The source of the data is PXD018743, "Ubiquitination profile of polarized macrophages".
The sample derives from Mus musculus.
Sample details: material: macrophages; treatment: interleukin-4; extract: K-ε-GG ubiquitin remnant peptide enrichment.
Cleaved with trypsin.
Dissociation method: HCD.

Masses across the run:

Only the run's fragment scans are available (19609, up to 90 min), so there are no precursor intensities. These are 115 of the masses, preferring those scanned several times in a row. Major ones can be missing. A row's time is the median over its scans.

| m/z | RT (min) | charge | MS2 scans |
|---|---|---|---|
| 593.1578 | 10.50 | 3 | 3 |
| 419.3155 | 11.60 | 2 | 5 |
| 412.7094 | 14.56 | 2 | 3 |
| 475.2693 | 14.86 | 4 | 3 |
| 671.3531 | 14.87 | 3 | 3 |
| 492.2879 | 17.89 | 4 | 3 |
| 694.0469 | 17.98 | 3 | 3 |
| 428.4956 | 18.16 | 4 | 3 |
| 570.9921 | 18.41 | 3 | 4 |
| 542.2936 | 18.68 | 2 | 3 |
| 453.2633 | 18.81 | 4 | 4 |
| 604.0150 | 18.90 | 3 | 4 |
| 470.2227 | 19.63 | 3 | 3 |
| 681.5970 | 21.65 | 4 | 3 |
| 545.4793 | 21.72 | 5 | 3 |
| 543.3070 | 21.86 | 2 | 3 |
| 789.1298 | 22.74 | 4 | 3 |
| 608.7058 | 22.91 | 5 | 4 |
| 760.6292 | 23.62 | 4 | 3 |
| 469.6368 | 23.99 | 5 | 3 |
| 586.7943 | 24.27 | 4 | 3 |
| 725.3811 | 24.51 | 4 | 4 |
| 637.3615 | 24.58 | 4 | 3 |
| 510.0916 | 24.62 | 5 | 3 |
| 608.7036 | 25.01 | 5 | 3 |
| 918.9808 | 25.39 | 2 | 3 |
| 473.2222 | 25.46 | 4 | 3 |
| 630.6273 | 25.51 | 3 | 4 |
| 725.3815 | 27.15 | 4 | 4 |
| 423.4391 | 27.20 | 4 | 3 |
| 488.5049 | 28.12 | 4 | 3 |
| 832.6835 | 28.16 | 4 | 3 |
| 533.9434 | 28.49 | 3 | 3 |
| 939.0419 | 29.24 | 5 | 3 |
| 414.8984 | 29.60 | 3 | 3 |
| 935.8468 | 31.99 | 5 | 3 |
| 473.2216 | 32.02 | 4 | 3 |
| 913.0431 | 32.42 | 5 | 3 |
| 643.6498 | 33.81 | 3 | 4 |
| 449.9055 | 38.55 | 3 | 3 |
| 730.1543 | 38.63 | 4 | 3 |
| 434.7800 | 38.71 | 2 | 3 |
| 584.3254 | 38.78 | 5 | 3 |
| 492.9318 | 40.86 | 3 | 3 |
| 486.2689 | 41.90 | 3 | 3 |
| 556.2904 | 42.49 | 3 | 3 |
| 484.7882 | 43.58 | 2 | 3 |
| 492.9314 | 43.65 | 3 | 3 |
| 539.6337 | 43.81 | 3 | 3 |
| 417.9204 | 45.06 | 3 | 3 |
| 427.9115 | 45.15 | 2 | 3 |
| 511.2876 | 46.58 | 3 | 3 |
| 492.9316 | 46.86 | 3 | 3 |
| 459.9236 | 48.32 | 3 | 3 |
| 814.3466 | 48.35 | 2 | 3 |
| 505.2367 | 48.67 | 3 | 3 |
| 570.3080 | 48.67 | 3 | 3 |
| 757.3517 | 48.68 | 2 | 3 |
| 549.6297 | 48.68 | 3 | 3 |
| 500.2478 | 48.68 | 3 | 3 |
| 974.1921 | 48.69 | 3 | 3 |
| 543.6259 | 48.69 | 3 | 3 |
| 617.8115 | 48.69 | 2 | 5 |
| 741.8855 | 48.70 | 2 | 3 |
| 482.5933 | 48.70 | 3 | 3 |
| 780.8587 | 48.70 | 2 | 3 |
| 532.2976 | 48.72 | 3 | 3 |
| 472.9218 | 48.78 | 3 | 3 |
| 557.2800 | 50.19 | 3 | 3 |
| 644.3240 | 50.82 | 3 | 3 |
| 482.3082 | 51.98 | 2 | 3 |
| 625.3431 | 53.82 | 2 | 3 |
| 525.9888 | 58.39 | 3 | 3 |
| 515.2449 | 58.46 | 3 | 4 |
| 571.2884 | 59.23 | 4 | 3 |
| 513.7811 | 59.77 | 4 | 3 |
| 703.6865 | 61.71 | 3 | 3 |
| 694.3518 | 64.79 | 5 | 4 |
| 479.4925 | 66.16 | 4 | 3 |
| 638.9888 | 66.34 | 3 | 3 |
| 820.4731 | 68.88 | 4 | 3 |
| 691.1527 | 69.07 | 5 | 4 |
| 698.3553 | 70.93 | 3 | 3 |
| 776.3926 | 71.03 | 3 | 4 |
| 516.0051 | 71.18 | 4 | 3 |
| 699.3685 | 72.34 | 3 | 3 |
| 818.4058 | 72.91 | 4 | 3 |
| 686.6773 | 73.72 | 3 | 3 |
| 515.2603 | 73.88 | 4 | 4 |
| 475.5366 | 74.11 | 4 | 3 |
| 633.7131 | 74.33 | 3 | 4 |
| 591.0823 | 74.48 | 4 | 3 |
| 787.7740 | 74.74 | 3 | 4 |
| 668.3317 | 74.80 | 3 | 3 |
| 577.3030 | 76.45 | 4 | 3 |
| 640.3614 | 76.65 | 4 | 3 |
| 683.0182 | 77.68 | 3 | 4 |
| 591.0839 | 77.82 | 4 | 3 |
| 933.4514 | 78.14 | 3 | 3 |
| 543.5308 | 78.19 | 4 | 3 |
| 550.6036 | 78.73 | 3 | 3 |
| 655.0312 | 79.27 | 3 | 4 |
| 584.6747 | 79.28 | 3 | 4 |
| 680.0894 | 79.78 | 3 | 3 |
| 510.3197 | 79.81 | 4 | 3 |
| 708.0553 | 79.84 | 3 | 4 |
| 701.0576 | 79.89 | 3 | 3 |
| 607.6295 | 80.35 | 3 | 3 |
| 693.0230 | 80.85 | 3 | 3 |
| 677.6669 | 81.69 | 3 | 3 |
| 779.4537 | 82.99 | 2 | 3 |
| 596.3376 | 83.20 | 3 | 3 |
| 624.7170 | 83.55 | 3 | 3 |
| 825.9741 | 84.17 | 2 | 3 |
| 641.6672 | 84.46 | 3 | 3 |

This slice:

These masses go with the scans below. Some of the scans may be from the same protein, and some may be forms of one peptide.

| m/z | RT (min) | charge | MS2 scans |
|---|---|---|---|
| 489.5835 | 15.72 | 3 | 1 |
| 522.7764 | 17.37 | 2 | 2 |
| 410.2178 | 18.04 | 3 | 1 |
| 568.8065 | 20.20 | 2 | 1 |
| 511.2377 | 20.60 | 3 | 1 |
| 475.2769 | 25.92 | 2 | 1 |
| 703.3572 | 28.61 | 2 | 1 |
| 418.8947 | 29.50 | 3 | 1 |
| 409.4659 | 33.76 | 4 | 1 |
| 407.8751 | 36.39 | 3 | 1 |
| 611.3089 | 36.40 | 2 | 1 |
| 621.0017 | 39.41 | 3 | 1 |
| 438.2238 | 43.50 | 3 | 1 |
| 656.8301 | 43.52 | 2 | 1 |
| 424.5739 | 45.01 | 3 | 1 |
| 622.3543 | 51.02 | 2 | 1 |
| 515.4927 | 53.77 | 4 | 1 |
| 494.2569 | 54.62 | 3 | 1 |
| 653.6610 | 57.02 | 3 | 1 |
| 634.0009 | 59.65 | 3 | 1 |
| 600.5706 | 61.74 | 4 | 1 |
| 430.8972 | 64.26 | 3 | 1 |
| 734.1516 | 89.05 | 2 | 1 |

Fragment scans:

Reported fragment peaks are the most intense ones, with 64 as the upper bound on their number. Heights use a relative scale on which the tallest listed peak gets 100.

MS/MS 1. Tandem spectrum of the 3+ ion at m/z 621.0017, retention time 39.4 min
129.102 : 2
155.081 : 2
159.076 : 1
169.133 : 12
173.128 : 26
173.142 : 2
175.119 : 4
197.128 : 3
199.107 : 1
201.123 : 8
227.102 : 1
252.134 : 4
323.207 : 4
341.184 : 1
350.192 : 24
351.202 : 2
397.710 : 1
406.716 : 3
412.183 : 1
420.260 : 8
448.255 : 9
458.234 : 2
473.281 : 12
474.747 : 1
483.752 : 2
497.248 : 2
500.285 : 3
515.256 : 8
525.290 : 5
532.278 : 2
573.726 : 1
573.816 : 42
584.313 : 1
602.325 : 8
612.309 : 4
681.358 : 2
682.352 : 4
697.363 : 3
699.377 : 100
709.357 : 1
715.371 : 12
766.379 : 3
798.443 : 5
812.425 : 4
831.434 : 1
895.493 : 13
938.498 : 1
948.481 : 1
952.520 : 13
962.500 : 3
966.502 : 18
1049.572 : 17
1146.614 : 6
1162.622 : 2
Best match: SLGK(gg)GSAPPGPVPEGQIR
Probability correct: 99%
Not ruled out: none
Source protein: Glutathione S-transferase omega-1 (Gsto1, O09131)
Peak assignments: 699.377 is y6, 573.816 is y11²⁺, 173.128 is a2, 350.192 is y6²⁺, 966.502 is b10, 1049.572 is y10, 895.493 is y8, 952.520 is y9, 715.371 is b7, 473.281 is y4, 169.133 is PV-CO internal, 448.255 is y8²⁺, 602.325 is y5, 201.123 is b2, 1146.614 is y11, 798.443 is y7, 525.290 is y10²⁺, 682.352 is y6-NH3, 252.134 is PPG internal, 812.425 is b8, 175.119 is y1, 697.363 is b7-H2O, 197.128 is PV internal, 406.716 is b8²⁺, 500.285 is b4, 1162.622 is b12, 458.234 is K(gg)GSA internal, 483.752 is b10²⁺, 532.278 is b11²⁺, 681.358 is y14²⁺, 351.202 is PGPV internal, 155.081 is PG internal, 199.107 is PE-CO internal, 412.183 is PEGQ internal, 938.498 is a10, 584.313 is y5-H2O, 397.710 is b8-H2O²⁺, 474.747 is b10-H2O²⁺, 227.102 is PE internal, 948.481 is b10-H2O, 341.184 is y6-H2O²⁺, 159.076 is SA internal

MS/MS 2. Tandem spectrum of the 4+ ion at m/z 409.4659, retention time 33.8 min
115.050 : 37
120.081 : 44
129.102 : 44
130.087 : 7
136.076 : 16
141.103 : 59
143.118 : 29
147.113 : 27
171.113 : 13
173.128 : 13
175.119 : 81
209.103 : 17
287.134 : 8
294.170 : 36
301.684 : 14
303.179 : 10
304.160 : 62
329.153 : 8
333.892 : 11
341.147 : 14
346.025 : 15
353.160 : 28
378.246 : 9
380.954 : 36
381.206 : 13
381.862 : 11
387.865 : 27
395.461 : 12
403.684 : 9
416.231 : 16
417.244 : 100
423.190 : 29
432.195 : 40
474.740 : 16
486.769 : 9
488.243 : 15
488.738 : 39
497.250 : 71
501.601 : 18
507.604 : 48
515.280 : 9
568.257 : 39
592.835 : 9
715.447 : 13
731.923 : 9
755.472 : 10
Best match: HAEMVHTGLK(gg)LER
Probability correct: 99%
Not ruled out: none
Source protein: Adenylyl cyclase-associated protein 1 (Cap1, P40124)
Peak assignments: 417.244 is y3, 175.119 is y1, 304.160 is y2, 432.195 is b8²⁺, 488.738 is b9²⁺, 568.257 is b5, 423.190 is b8-H2O²⁺, 353.160 is b6²⁺, 209.103 is b2, 403.684 is b7²⁺, 287.134 is y2-NH3

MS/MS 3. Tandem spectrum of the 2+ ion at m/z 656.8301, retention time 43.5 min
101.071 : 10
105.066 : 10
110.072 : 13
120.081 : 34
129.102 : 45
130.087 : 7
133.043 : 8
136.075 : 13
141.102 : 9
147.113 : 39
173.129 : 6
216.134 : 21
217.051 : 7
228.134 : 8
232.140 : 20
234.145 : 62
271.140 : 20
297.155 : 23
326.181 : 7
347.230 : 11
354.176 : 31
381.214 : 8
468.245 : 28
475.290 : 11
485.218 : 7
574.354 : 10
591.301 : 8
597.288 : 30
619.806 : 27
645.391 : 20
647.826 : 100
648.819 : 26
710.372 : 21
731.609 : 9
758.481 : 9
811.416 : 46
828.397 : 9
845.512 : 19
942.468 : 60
Best match: QK(gg)MTLESFSK
Probability correct: 99%
Not ruled out: none
Source protein: Glutathione S-transferase omega-1 (Gsto1, O09131)
Peak assignments: 647.826 is precursor-H2O²⁺, 234.145 is y2, 942.468 is y8, 811.416 is y7, 129.102 is y1-H2O, 147.113 is y1, 120.081 is imm(F), 354.176 is b2-NH3, 597.288 is y5, 468.245 is y4, 216.134 is y2-H2O, 710.372 is y6, 101.071 is a1, 828.397 is b6-NH3, 381.214 is y3, 485.218 is b3-NH3, 130.087 is y1-NH3

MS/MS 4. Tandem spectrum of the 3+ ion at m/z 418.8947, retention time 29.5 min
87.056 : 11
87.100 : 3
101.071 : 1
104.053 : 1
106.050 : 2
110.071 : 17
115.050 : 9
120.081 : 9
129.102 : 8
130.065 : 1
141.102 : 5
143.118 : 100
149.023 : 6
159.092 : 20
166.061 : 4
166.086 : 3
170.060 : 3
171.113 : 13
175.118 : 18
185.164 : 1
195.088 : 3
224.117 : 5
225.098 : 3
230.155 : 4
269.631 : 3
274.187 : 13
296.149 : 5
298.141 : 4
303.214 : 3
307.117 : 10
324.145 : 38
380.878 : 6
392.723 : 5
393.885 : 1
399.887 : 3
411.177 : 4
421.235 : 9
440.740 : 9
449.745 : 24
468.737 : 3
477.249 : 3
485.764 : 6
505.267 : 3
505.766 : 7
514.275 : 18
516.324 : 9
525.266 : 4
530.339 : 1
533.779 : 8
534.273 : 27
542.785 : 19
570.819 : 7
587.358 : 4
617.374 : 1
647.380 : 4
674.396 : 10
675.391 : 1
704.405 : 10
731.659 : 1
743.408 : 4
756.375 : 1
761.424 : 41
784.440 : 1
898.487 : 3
Best match: GLWHSSAK(gg)VR
Probability correct: 99%
Not ruled out: none
Source protein: Exportin-T (Xpot, Q9CRT8)
Peak assignments: 143.118 is a2, 761.424 is y6, 324.145 is WH internal, 534.273 is y8-NH3²⁺, 449.745 is y7²⁺, 159.092 is imm(W), 542.785 is y8²⁺, 175.118 is y1, 110.071 is imm(H), 274.187 is y2, 171.113 is b2, 674.396 is y5, 440.740 is y7-H2O²⁺, 516.324 is y3, 533.779 is y8-H2O²⁺, 296.149 is WH-CO internal, 587.358 is y4, 743.408 is y6-H2O, 411.177 is WHS internal, 399.887 is y9³⁺, 225.098 is HS internal, 898.487 is y7

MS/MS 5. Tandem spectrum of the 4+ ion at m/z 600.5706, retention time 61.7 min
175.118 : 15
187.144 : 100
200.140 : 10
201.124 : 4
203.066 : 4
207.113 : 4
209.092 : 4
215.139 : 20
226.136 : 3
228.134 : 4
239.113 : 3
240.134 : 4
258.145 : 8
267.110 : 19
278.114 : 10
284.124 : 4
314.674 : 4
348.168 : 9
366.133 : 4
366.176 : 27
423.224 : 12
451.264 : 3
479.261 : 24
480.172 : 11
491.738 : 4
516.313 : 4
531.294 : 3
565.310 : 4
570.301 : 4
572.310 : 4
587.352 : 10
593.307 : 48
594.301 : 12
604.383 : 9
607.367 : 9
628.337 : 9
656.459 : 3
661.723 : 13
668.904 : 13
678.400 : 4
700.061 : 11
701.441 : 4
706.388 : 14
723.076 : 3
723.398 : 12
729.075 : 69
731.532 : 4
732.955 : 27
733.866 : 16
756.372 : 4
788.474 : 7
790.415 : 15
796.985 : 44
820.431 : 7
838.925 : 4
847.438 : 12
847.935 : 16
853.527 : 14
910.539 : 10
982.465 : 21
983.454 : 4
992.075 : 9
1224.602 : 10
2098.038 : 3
Best match: HEVININLK(gg)NKPEWFFEK
Probability correct: 95%
Not ruled out: none
Source protein: Glutathione S-transferase omega-1 (Gsto1, O09131)
Peak assignments: 593.307 is b5, 366.176 is b3, 479.261 is b4, 982.465 is y7, 267.110 is b2, 847.935 is y12²⁺ M+1, 733.866 is y10²⁺, 790.415 is y11²⁺, 706.388 is b6, 423.224 is y3, 847.438 is y12²⁺, 1224.602 is y9, 348.168 is b3-H2O, 258.145 is y2-H2O, 820.431 is b7, 240.134 is b4²⁺, 756.372 is y5, 838.925 is y12-NH3²⁺, 565.310 is a5, 491.738 is y7²⁺, 451.264 is a4, 239.113 is a2

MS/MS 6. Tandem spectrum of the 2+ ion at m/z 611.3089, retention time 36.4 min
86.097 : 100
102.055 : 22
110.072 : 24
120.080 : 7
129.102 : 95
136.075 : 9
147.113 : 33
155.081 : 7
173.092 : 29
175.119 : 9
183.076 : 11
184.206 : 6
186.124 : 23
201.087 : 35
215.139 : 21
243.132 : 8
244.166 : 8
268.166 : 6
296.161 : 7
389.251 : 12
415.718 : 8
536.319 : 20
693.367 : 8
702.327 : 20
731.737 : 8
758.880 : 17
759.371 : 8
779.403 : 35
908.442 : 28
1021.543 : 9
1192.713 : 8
Best match: EALENEFK(gg)K
Probability correct: 99%
Not ruled out: none
Source protein: Glutathione S-transferase omega-1 (Gsto1, O09131)
Peak assignments: 86.097 is imm(L/I), 129.102 is y1-H2O, 201.087 is b2, 779.403 is y5, 147.113 is y1, 173.092 is a2, 908.442 is y6, 102.055 is a1, 215.139 is LE-CO internal, 536.319 is y3, 389.251 is y2, 183.076 is b2-H2O, 243.132 is LE internal, 296.161 is b3-H2O, 120.080 is imm(F)

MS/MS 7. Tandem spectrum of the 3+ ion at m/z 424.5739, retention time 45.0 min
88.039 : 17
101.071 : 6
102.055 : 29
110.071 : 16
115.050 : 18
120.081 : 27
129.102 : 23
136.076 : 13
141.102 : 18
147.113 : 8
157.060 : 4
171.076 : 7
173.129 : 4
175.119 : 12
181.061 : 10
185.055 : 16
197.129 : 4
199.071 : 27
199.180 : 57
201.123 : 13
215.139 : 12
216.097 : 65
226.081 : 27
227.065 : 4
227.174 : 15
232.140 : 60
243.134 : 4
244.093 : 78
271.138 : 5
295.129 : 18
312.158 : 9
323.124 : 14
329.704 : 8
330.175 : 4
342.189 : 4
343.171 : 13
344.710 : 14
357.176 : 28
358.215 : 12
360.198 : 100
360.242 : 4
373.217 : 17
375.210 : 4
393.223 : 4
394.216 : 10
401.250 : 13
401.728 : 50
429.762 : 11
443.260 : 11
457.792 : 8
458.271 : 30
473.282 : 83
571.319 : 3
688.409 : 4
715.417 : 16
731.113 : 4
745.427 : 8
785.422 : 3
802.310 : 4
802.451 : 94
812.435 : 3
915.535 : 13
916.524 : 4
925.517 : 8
Best match: NEIISK(gg)LQGR
Probability correct: 99%
Not ruled out: none
Source protein: Phosphorylase b kinase regulatory subunit alpha, liver isoform (Phka2, Q8BWJ3)
Peak assignments: 360.198 is y3, 802.451 is y6, 473.282 is y4, 244.093 is b2, 216.097 is a2, 232.140 is y2, 199.180 is II-CO internal, 401.728 is y6²⁺, 458.271 is y7²⁺, 102.055 is imm(E), 357.176 is b3, 226.081 is b2-H2O, 715.417 is y5, 227.174 is II internal, 201.123 is IS internal, 915.535 is y7, 343.171 is y3-NH3, 175.119 is y1, 358.215 is y5²⁺, 215.139 is EI-CO internal, 443.260 is ISK(gg) internal, 101.071 is imm(Q), 330.175 is SK(gg) internal, 243.134 is EI internal, 227.065 is b2-NH3, 173.129 is IS-CO internal, 342.189 is y3-H2O, 571.319 is SK(gg)LQ internal, 785.422 is y6-NH3

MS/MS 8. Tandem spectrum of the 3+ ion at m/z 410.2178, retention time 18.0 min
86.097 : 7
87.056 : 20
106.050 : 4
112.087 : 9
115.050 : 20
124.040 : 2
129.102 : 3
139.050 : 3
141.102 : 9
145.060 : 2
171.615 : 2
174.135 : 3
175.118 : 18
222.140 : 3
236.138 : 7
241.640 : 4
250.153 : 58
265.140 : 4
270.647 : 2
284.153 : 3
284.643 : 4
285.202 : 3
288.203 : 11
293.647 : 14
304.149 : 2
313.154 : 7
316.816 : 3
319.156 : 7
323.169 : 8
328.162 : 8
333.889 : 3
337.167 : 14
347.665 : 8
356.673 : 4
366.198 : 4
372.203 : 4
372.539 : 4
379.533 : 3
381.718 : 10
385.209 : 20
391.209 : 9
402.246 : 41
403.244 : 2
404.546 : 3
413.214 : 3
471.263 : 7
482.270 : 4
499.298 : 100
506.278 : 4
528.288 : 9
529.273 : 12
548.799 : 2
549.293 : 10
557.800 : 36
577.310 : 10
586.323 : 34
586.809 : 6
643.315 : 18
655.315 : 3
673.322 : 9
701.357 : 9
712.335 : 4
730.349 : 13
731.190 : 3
Best match: RK(gg)EDSPNLR
Probability correct: 99%
Not ruled out: none
Source protein: Glutathione S-transferase omega-1 (Gsto1, O09131)
Peak assignments: 499.298 is y4, 250.153 is y4²⁺, 402.246 is y3, 87.056 is imm(N), 643.315 is b4, 175.118 is y1, 730.349 is b5, 288.203 is y2, 112.087 is imm(R-NH3), 528.288 is b3, 701.357 is y6, 313.154 is b4-H2O²⁺, 86.097 is imm(L/I), 356.673 is b5-H2O²⁺, 482.270 is y4-NH3, 241.640 is y4-NH3²⁺, 712.335 is b5-H2O, 404.546 is precursor-NH3³⁺

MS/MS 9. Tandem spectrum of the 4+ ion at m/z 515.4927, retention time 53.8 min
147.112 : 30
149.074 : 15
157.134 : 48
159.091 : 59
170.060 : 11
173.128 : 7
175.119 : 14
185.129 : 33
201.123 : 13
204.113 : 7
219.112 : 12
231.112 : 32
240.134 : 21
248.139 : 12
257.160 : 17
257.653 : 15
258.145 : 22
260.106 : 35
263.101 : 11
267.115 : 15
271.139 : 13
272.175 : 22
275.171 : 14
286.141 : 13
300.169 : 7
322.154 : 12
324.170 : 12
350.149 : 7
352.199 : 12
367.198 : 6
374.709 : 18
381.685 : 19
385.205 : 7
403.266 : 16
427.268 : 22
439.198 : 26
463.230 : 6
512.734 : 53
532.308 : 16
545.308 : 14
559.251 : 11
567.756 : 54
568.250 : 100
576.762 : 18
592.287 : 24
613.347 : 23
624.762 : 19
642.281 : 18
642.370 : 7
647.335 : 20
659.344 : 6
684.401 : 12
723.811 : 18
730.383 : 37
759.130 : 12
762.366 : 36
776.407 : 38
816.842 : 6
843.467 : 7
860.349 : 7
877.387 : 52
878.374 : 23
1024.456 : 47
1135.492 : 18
Best match: LAK(gg)WYMQFDDDEKQK
Probability correct: 99%
Not ruled out: none
Source protein: AP-2 complex subunit sigma (Ap2s1, P62743)
Peak assignments: 568.250 is y9-NH3²⁺, 159.091 is imm(W), 567.756 is y9-H2O²⁺, 512.734 is y8²⁺, 877.387 is y7, 157.134 is a2, 1024.456 is y8, 776.407 is b5, 762.366 is y6, 260.106 is MQ internal, 185.129 is b2, 147.112 is y1, 439.198 is y7²⁺, 592.287 is K(gg)WY internal, 613.347 is b4, 427.268 is b3, 258.145 is y2-NH3, 647.335 is y5, 381.685 is y6²⁺, 723.811 is y11²⁺, 1135.492 is y9-NH3, 642.281 is y10²⁺, 576.762 is y9²⁺, 257.160 is y2-H2O, 532.308 is y4, 403.266 is y3, 257.653 is y4-H2O²⁺, 275.171 is y2, 324.170 is y5²⁺, 322.154 is WY-CO internal, 263.101 is FD internal, 350.149 is WY internal

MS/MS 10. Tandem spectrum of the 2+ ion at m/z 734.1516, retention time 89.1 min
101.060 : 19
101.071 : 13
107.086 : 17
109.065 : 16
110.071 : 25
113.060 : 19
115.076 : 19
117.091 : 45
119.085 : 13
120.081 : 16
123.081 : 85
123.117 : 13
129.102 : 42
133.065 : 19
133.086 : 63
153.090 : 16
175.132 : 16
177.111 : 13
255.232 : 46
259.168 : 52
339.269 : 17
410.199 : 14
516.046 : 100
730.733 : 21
Best match: no reliable match

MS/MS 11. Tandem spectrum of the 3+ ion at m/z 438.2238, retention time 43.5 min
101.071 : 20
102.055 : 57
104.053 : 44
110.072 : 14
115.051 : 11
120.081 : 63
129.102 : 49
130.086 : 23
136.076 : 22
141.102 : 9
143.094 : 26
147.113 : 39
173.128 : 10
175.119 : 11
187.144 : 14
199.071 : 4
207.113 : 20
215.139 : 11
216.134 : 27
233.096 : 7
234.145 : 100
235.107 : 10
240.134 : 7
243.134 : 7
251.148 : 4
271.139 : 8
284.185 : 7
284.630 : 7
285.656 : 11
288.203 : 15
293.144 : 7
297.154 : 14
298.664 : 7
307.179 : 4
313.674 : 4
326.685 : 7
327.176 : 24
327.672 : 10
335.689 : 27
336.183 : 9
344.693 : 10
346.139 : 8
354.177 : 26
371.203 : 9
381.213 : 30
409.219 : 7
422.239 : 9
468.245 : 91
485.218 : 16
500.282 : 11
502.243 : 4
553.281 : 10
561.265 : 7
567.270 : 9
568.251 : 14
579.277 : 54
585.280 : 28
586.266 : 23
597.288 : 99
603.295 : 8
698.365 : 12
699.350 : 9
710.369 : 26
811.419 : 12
The same neutral mass as scan 3, in a different charge state and at about the same time. Shared peaks include scan 3's y1, y2, y3, y4, y5, y6 and y7.
Best match: QK(gg)MTLESFSK
Probability correct: 99%
Not ruled out: none
Source protein: Glutathione S-transferase omega-1 (Gsto1, O09131)
Peak assignments: 234.145 is y2, 597.288 is y5, 468.245 is y4, 120.081 is imm(F), 102.055 is imm(E), 579.277 is y5-H2O, 129.102 is y1-H2O, 104.053 is imm(M), 147.113 is y1, 381.213 is y3, 585.280 is b4-H2O, 216.134 is y2-H2O, 710.369 is y6, 354.177 is b2-NH3, 586.266 is b4-NH3, 130.086 is y1-NH3, 101.071 is a1, 207.113 is SF-CO internal, 485.218 is b3-NH3, 187.144 is TL-CO internal, 811.419 is y7, 698.365 is b5-H2O, 215.139 is TL internal, 235.107 is SF internal, 699.350 is b5-NH3, 371.203 is b2, 603.295 is b4, 293.144 is b4-H2O²⁺, 243.134 is LE internal, 233.096 is MT internal, 502.243 is b3

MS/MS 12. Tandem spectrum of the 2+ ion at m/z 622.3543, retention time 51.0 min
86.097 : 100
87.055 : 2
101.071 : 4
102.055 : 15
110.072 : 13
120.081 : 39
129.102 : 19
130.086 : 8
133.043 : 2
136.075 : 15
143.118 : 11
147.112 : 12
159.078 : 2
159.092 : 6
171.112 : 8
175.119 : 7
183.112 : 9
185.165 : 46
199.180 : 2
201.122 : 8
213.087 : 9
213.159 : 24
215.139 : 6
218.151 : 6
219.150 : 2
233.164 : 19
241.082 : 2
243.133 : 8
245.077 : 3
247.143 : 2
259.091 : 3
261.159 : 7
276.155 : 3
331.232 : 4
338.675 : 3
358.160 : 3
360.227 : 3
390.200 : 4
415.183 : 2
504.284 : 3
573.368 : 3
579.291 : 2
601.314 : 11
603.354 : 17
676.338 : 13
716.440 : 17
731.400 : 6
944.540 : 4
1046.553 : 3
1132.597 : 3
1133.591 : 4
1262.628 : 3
Best match: GIEDIIVSK(gg)R
Probability correct: 99%
Not ruled out: none
Source protein: Crooked neck-like protein 1 (Crnkl1, P63154)
Peak assignments: 86.097 is imm(L/I), 716.440 is y5, 603.354 is y4, 102.055 is imm(E), 143.118 is a2, 171.112 is b2, 175.119 is y1, 944.540 is y7, 358.160 is IED internal, 504.284 is y3, 415.183 is b4

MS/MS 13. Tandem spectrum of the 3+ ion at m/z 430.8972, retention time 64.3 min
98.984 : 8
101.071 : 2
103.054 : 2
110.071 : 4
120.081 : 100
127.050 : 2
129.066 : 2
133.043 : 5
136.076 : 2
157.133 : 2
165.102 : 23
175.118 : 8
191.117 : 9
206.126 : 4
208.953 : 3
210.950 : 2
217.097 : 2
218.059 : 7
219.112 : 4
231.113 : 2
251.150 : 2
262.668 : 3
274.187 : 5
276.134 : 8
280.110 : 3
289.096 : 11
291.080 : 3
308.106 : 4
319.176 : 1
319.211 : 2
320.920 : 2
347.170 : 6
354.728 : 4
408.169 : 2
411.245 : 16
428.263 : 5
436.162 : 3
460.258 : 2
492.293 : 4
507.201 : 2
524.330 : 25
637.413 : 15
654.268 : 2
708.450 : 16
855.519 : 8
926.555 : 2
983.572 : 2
Best match: FC(cam)GAFAILHVR
Probability correct: 99%
Not ruled out: none
Source protein: Glucose 1,6-bisphosphate synthase (Pgm2l1, Q8CAA7)
Peak assignments: 120.081 is imm(F), 524.330 is y4, 708.450 is y6, 411.245 is y3, 637.413 is y5, 289.096 is C(cam)GA internal, 191.117 is AF-CO internal, 175.118 is y1, 276.134 is GAF internal, 855.519 is y7, 218.059 is C(cam)G internal, 347.170 is GAFA internal, 428.263 is y7²⁺, 274.187 is y2, 133.043 is imm(C(cam)), 219.112 is AF internal, 354.728 is y6²⁺, 492.293 is y9²⁺, 206.126 is y3²⁺, 308.106 is b2, 110.071 is imm(H), 436.162 is b4, 280.110 is a2, 262.668 is y4²⁺, 101.071 is GA-CO internal, 926.555 is y8, 319.211 is y5²⁺, 654.268 is b6, 251.150 is LH internal, 983.572 is y9, 129.066 is GA internal, 408.169 is a4

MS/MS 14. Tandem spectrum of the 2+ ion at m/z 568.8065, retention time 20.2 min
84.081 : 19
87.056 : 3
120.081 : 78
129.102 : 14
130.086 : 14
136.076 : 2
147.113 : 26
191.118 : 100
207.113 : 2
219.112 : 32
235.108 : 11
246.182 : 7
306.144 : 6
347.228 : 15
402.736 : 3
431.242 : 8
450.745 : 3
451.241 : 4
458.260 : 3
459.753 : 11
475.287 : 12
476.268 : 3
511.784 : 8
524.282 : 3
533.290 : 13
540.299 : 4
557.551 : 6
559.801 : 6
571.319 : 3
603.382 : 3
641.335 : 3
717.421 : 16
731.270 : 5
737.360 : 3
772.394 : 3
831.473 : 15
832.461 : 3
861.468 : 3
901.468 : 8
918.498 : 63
Best match: AFSNK(gg)QTVK
Probability correct: 99%
Not ruled out: none
Source protein: Exportin-T (Xpot, Q9CRT8)
Peak assignments: 191.118 is a2, 120.081 is imm(F), 918.498 is y7, 219.112 is b2, 147.113 is y1, 84.081 is imm(K-NH3), 717.421 is y5, 347.228 is y3, 831.473 is y6, 130.086 is y1-NH3, 129.102 is y1-H2O, 533.290 is y8²⁺, 475.287 is y4, 459.753 is y7²⁺, 235.108 is FS internal, 901.468 is y7-NH3, 246.182 is y2, 559.801 is precursor-H2O²⁺, 306.144 is b3, 451.241 is y7-NH3²⁺, 450.745 is y7-H2O²⁺, 524.282 is y8-H2O²⁺, 458.260 is y4-NH3, 87.056 is imm(N), 571.319 is K(gg)QTV internal, 207.113 is FS-CO internal

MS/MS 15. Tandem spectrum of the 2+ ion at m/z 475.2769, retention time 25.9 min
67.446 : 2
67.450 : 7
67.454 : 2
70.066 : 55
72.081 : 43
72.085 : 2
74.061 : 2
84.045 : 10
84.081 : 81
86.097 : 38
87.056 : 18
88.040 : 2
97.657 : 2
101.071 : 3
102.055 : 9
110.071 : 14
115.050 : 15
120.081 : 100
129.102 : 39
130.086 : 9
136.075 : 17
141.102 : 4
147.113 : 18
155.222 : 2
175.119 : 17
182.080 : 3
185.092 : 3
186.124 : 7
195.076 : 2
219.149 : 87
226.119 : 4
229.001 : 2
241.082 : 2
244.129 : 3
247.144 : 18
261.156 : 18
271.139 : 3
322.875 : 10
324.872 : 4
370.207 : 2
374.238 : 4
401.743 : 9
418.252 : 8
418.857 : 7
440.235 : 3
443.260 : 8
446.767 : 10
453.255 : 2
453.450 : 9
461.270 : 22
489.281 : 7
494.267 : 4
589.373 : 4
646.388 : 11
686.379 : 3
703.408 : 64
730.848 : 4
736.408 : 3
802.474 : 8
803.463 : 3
Best match: FVK(gg)SLNK
Probability correct: 99%
Not ruled out: none
Source protein: Exportin-T (Xpot, Q9CRT8)
Peak assignments: 120.081 is imm(F), 219.149 is a2, 84.081 is imm(K-NH3), 703.408 is y5, 72.081 is imm(V), 129.102 is y1-H2O, 86.097 is imm(L/I), 461.270 is y4, 147.113 is y1, 87.056 is imm(N), 247.144 is b2, 261.156 is y2, 401.743 is y6²⁺, 130.086 is y1-NH3, 802.474 is y6, 443.260 is y4-H2O, 489.281 is b3, 374.238 is y3, 244.129 is y2-NH3, 686.379 is y5-NH3

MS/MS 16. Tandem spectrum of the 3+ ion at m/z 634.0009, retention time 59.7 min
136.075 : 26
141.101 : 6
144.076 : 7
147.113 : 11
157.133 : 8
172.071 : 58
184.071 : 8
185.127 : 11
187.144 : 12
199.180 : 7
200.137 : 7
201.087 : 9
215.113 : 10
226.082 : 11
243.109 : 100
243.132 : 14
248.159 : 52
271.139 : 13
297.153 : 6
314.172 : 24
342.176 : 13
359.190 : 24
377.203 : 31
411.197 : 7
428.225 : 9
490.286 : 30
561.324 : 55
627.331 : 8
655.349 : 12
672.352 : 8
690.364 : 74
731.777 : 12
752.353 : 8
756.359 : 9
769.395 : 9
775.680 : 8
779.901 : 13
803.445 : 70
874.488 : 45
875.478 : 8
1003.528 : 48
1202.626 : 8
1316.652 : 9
Best match: NGAVK(gg)NAQEALEAIETK
Probability correct: 90%
Not ruled out: none
Source protein: Exportin-T (Xpot, Q9CRT8)
Peak assignments: 243.109 is b3, 690.364 is y6, 803.445 is y7, 172.071 is b2, 561.324 is y5, 248.159 is y2, 1003.528 is y9, 874.488 is y8, 377.203 is y3, 490.286 is y4, 359.190 is y3-H2O, 314.172 is EAL internal, 243.132 is LE internal, 779.901 is y13²⁺, 342.176 is b4, 147.113 is y1, 226.082 is b3-NH3, 185.127 is AL internal, 215.113 is a3, 201.087 is EA internal, 428.225 is K(gg)NA internal, 769.395 is b7, 1316.652 is y12, 157.133 is AL-CO internal, 1202.626 is y11, 672.352 is y6-H2O, 144.076 is a2

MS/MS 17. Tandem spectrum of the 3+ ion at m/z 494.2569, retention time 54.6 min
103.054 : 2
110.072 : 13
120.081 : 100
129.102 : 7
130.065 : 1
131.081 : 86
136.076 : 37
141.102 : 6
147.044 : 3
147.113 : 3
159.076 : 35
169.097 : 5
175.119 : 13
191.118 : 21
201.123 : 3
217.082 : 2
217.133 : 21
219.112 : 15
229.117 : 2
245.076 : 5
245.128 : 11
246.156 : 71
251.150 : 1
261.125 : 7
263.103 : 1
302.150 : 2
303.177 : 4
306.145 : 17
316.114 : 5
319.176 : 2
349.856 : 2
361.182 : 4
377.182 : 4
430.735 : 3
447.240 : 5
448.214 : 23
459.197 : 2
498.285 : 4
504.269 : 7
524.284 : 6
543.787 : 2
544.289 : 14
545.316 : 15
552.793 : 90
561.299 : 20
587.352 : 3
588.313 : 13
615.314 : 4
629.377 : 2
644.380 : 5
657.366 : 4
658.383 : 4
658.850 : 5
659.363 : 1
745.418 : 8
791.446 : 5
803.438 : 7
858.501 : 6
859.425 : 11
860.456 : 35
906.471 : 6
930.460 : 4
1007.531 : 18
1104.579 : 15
Best match: SAFAPFGK(gg)ISDAR
Probability correct: 99%
Not ruled out: none
Source protein: Nucleolysin TIAR (Tial1, P70318)
Peak assignments: 120.081 is imm(F), 552.793 is y9²⁺, 131.081 is a2, 246.156 is y2, 159.076 is b2, 860.456 is y7, 448.214 is y4, 217.133 is PF-CO internal, 191.118 is AF-CO internal, 561.299 is y5, 1007.531 is y8, 306.145 is b3, 1104.579 is y9, 219.112 is AF internal, 544.289 is PFGK(gg) internal, 175.119 is y1, 588.313 is y10²⁺, 245.128 is PF internal, 803.438 is y6, 504.269 is y8²⁺, 141.102 is AP-CO internal, 169.097 is AP internal, 377.182 is b4, 361.182 is y3, 201.123 is IS internal, 430.735 is y7²⁺, 543.787 is y9-H2O²⁺, 302.150 is PFG internal

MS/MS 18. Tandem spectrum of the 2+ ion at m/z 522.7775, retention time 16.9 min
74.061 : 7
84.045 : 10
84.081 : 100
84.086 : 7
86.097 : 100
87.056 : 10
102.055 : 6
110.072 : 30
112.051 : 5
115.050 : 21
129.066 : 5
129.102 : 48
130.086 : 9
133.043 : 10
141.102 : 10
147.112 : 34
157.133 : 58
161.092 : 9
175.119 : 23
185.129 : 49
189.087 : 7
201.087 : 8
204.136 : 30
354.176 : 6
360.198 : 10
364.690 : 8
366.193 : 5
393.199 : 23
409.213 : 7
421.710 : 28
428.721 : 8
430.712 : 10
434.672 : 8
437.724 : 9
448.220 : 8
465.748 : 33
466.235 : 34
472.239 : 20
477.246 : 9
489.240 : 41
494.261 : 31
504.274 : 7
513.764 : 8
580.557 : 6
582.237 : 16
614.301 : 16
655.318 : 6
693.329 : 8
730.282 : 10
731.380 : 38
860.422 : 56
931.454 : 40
Best match: LAEK(gg)ENAR
Probability correct: 98%
Not ruled out: none
Source protein: Glucose 1,6-bisphosphate synthase (Pgm2l1, Q8CAA7)
Peak assignments: 86.097 is imm(L/I), 157.133 is a2, 860.422 is y6, 185.129 is b2, 489.240 is y4, 931.454 is y7, 731.380 is y5, 466.235 is y7²⁺, 421.710 is y6-H2O²⁺, 175.119 is y1, 87.056 is imm(N), 430.712 is y6²⁺, 360.198 is y3, 84.045 is imm(E-H2O), 513.764 is precursor-H2O²⁺, 201.087 is AE internal, 102.055 is imm(E), 366.193 is y5²⁺

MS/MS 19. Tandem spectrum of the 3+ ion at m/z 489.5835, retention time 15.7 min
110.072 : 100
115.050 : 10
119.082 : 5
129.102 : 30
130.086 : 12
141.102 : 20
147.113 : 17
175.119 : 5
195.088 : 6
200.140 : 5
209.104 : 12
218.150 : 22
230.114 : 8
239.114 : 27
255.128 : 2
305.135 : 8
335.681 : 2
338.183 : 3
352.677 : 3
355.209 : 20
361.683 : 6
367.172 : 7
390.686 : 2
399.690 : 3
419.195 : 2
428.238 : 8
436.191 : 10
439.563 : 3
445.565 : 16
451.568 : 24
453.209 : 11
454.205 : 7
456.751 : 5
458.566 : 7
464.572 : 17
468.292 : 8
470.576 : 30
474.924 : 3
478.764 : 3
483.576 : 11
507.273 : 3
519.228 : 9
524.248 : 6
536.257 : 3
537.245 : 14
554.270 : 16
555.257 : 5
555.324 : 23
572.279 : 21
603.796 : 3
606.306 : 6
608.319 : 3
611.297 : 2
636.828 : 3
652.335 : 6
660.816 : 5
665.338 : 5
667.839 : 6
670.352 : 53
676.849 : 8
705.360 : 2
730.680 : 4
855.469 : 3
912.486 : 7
Best match: HTQSTK(gg)DSLHAK
Probability correct: 99%
Not ruled out: none
Source protein: Phosphorylase b kinase regulatory subunit alpha, liver isoform (Phka2, Q8BWJ3)
Peak assignments: 110.072 is imm(H), 670.352 is y6, 129.102 is y1-H2O, 239.114 is b2, 555.324 is y5, 218.150 is y2, 355.209 is y3, 147.113 is y1, 537.245 is b5-H2O, 130.086 is y1-NH3, 209.104 is HA internal, 483.576 is precursor-H2O³⁺, 453.209 is DSLH internal, 436.191 is b4-H2O, 230.114 is TQ internal, 468.292 is y4, 367.172 is b3, 454.205 is b4, 912.486 is y7, 652.335 is y6-H2O, 606.306 is y10-NH3²⁺, 200.140 is y2-H2O, 660.816 is b11²⁺, 665.338 is y11²⁺, 456.751 is y7²⁺, 555.257 is b5, 338.183 is y3-NH3, 507.273 is y8²⁺, 390.686 is b6-NH3²⁺, 335.681 is y6²⁺

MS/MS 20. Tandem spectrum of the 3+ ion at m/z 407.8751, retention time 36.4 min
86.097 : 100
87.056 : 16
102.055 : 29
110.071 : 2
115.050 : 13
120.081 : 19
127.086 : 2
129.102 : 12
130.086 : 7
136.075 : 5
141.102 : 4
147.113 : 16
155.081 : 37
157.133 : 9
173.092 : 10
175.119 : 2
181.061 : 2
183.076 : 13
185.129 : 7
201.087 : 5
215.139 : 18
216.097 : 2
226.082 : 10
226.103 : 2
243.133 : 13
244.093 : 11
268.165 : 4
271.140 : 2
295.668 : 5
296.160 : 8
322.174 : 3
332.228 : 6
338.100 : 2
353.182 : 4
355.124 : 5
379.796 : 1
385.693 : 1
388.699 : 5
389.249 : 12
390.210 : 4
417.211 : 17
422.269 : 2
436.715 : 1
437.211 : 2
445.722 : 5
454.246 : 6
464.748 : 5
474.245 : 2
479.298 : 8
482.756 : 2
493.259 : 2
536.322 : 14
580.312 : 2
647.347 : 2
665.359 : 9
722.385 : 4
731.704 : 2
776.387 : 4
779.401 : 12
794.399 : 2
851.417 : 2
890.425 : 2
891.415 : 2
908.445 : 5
The same neutral mass as scan 6, at another charge and at about the same time. Shared peaks include that scan's b2, y1, y2, y3, y5 and y6.
Best match: EALENEFK(gg)K
Probability correct: 99%
Not ruled out: none
Source protein: Glutathione S-transferase omega-1 (Gsto1, O09131)
Peak assignments: 86.097 is imm(L/I), 102.055 is a1, 120.081 is imm(F), 215.139 is LE-CO internal, 87.056 is imm(N), 147.113 is y1, 536.322 is y3, 243.133 is LE internal, 183.076 is b2-H2O, 389.249 is y2, 779.401 is y5, 129.102 is y1-H2O, 244.093 is EN internal, 226.082 is EN-H2O internal, 173.092 is a2, 665.359 is y4, 157.133 is AL-CO internal, 296.160 is b3-H2O, 130.086 is y1-NH3, 185.129 is AL internal, 445.722 is y6-H2O²⁺, 201.087 is b2, 908.445 is y6, 390.210 is y5²⁺, 647.347 is y4-H2O, 216.097 is EN-CO internal, 891.415 is y6-NH3, 890.425 is y6-H2O

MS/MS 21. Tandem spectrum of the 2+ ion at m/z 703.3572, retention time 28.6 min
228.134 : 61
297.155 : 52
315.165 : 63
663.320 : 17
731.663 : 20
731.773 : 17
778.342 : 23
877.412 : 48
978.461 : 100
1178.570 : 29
Best match: INSITVDNC(cam)K(gg)K
Probability correct: 95%
Not ruled out: none
Source protein: Adenylyl cyclase-associated protein 1 (Cap1, P40124)
Peak assignments: 978.461 is y7, 315.165 is b3, 228.134 is b2, 297.155 is b3-H2O, 877.412 is y6, 1178.570 is y9, 778.342 is y5, 663.320 is y4

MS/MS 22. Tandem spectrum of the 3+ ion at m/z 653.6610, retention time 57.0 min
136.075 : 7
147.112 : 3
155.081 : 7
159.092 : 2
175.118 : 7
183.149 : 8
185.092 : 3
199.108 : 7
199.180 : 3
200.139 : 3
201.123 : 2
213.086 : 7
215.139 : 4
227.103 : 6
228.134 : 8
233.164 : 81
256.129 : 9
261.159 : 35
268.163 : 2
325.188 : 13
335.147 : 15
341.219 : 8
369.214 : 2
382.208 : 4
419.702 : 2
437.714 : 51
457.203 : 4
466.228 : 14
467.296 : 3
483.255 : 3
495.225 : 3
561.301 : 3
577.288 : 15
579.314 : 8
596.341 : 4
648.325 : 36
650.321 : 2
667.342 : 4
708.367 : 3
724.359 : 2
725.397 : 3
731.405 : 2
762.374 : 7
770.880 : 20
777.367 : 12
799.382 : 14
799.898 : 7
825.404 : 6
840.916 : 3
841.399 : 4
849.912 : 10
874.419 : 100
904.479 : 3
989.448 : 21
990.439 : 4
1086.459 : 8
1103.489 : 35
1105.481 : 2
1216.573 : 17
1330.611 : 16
Best match: FLTGPLNLNDPEAK(gg)C(cam)R
Probability correct: 99%
Not ruled out: none
Source protein: Vacuolar fusion protein CCZ1 homolog (Ccz1, Q8C1Y8)
Peak assignments: 874.419 is y6, 233.164 is a2, 437.714 is y6²⁺, 648.325 is y4, 1103.489 is y8, 261.159 is b2, 989.448 is y7, 770.880 is y12²⁺, 1216.573 is y9, 1330.611 is y10, 577.288 is y3, 335.147 is y2, 799.382 is y13²⁺, 325.188 is PLN internal, 777.367 is y5, 849.912 is y14²⁺, 256.129 is TGP internal, 228.134 is LN internal, 1086.459 is y8-NH3, 341.219 is LNL internal, 762.374 is y12-NH3²⁺, 199.108 is PE-CO internal, 175.118 is y1, 155.081 is GP internal, 213.086 is DP internal, 227.103 is PE internal, 382.208 is GPLN internal, 667.342 is PLNLND internal, 841.399 is y14-NH3²⁺, 457.203 is NLND internal, 215.139 is LT internal, 725.397 is b7-H2O, 495.225 is y7²⁺, 185.092 is DP-CO internal, 200.139 is LN-CO internal, 840.916 is y14-H2O²⁺, 369.214 is LTGP internal, 268.163 is GPL internal

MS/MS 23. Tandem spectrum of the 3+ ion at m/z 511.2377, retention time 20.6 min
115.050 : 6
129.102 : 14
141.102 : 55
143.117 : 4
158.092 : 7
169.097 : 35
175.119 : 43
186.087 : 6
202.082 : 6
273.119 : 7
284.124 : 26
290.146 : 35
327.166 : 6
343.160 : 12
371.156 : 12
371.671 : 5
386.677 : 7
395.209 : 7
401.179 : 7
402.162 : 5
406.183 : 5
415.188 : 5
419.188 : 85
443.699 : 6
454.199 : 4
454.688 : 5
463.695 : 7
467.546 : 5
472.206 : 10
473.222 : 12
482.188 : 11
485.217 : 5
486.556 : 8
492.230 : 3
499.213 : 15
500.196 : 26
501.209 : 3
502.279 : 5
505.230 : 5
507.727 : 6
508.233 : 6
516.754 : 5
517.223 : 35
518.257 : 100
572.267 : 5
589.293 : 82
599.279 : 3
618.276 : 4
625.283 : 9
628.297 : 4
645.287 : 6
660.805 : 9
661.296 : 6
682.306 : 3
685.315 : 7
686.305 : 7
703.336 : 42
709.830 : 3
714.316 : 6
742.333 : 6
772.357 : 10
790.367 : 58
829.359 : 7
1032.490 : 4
Best match: no peptide assigned

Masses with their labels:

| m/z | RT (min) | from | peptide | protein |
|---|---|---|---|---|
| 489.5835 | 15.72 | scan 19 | HTQSTK(gg)DSLHAK | Phka2 |
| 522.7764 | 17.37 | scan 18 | LAEK(gg)ENAR | Pgm2l1 |
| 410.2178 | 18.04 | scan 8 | RK(gg)EDSPNLR | Gsto1 |
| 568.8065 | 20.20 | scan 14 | AFSNK(gg)QTVK | Xpot |
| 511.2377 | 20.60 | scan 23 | unassigned | - |
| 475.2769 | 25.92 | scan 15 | FVK(gg)SLNK | Xpot |
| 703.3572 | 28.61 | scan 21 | INSITVDNC(cam)K(gg)K | Cap1 |
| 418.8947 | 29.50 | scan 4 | GLWHSSAK(gg)VR | Xpot |
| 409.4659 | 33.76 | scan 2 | HAEMVHTGLK(gg)LER | Cap1 |
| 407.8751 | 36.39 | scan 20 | EALENEFK(gg)K | Gsto1 |
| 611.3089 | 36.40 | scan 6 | EALENEFK(gg)K | Gsto1 |
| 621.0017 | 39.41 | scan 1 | SLGK(gg)GSAPPGPVPEGQIR | Gsto1 |
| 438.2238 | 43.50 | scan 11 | QK(gg)MTLESFSK | Gsto1 |
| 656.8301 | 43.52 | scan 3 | QK(gg)MTLESFSK | Gsto1 |
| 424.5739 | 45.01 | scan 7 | NEIISK(gg)LQGR | Phka2 |
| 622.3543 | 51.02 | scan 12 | GIEDIIVSK(gg)R | Crnkl1 |
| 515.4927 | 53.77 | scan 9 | LAK(gg)WYMQFDDDEKQK | Ap2s1 |
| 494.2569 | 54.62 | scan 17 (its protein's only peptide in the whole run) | SAFAPFGK(gg)ISDAR | Tial1 (rests on one peptide) |
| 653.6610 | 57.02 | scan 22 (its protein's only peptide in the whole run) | FLTGPLNLNDPEAK(gg)C(cam)R | Ccz1 (rests on one peptide) |
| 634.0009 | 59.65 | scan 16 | NGAVK(gg)NAQEALEAIETK | Xpot |
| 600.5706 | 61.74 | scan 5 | HEVININLK(gg)NKPEWFFEK | Gsto1 |
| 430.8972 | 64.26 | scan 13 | FC(cam)GAFAILHVR | Pgm2l1 |
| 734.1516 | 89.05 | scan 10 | unassigned | - |

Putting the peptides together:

- Scans 1, 3, 5, 6, 8, 11 and 20: 5 peptides of Glutathione S-transferase omega-1 (Gsto1, O09131). These scans cover residues 8-25, 49-66, 113-122 and 135-152 of its 240 residues.
- Scans 2 and 21: 2 peptides of Adenylyl cyclase-associated protein 1 (Cap1, P40124). These scans cover residues 71-83 and 366-376 of its 474 residues.
- Scans 4, 14, 15 and 16: 4 peptides of Exportin-T (Xpot, Q9CRT8). These scans cover residues 313-329, 533-542, 552-558 and 665-673 of its 963 residues.
- Scans 7 and 19: 2 peptides of Phosphorylase b kinase regulatory subunit alpha, liver isoform (Phka2, Q8BWJ3). These scans cover residues 104-115 and 281-290 of its 1235 residues.
- Scans 13 and 18: 2 peptides of Glucose 1,6-bisphosphate synthase (Pgm2l1, Q8CAA7). These scans cover residues 319-326 and 518-528 of its 621 residues.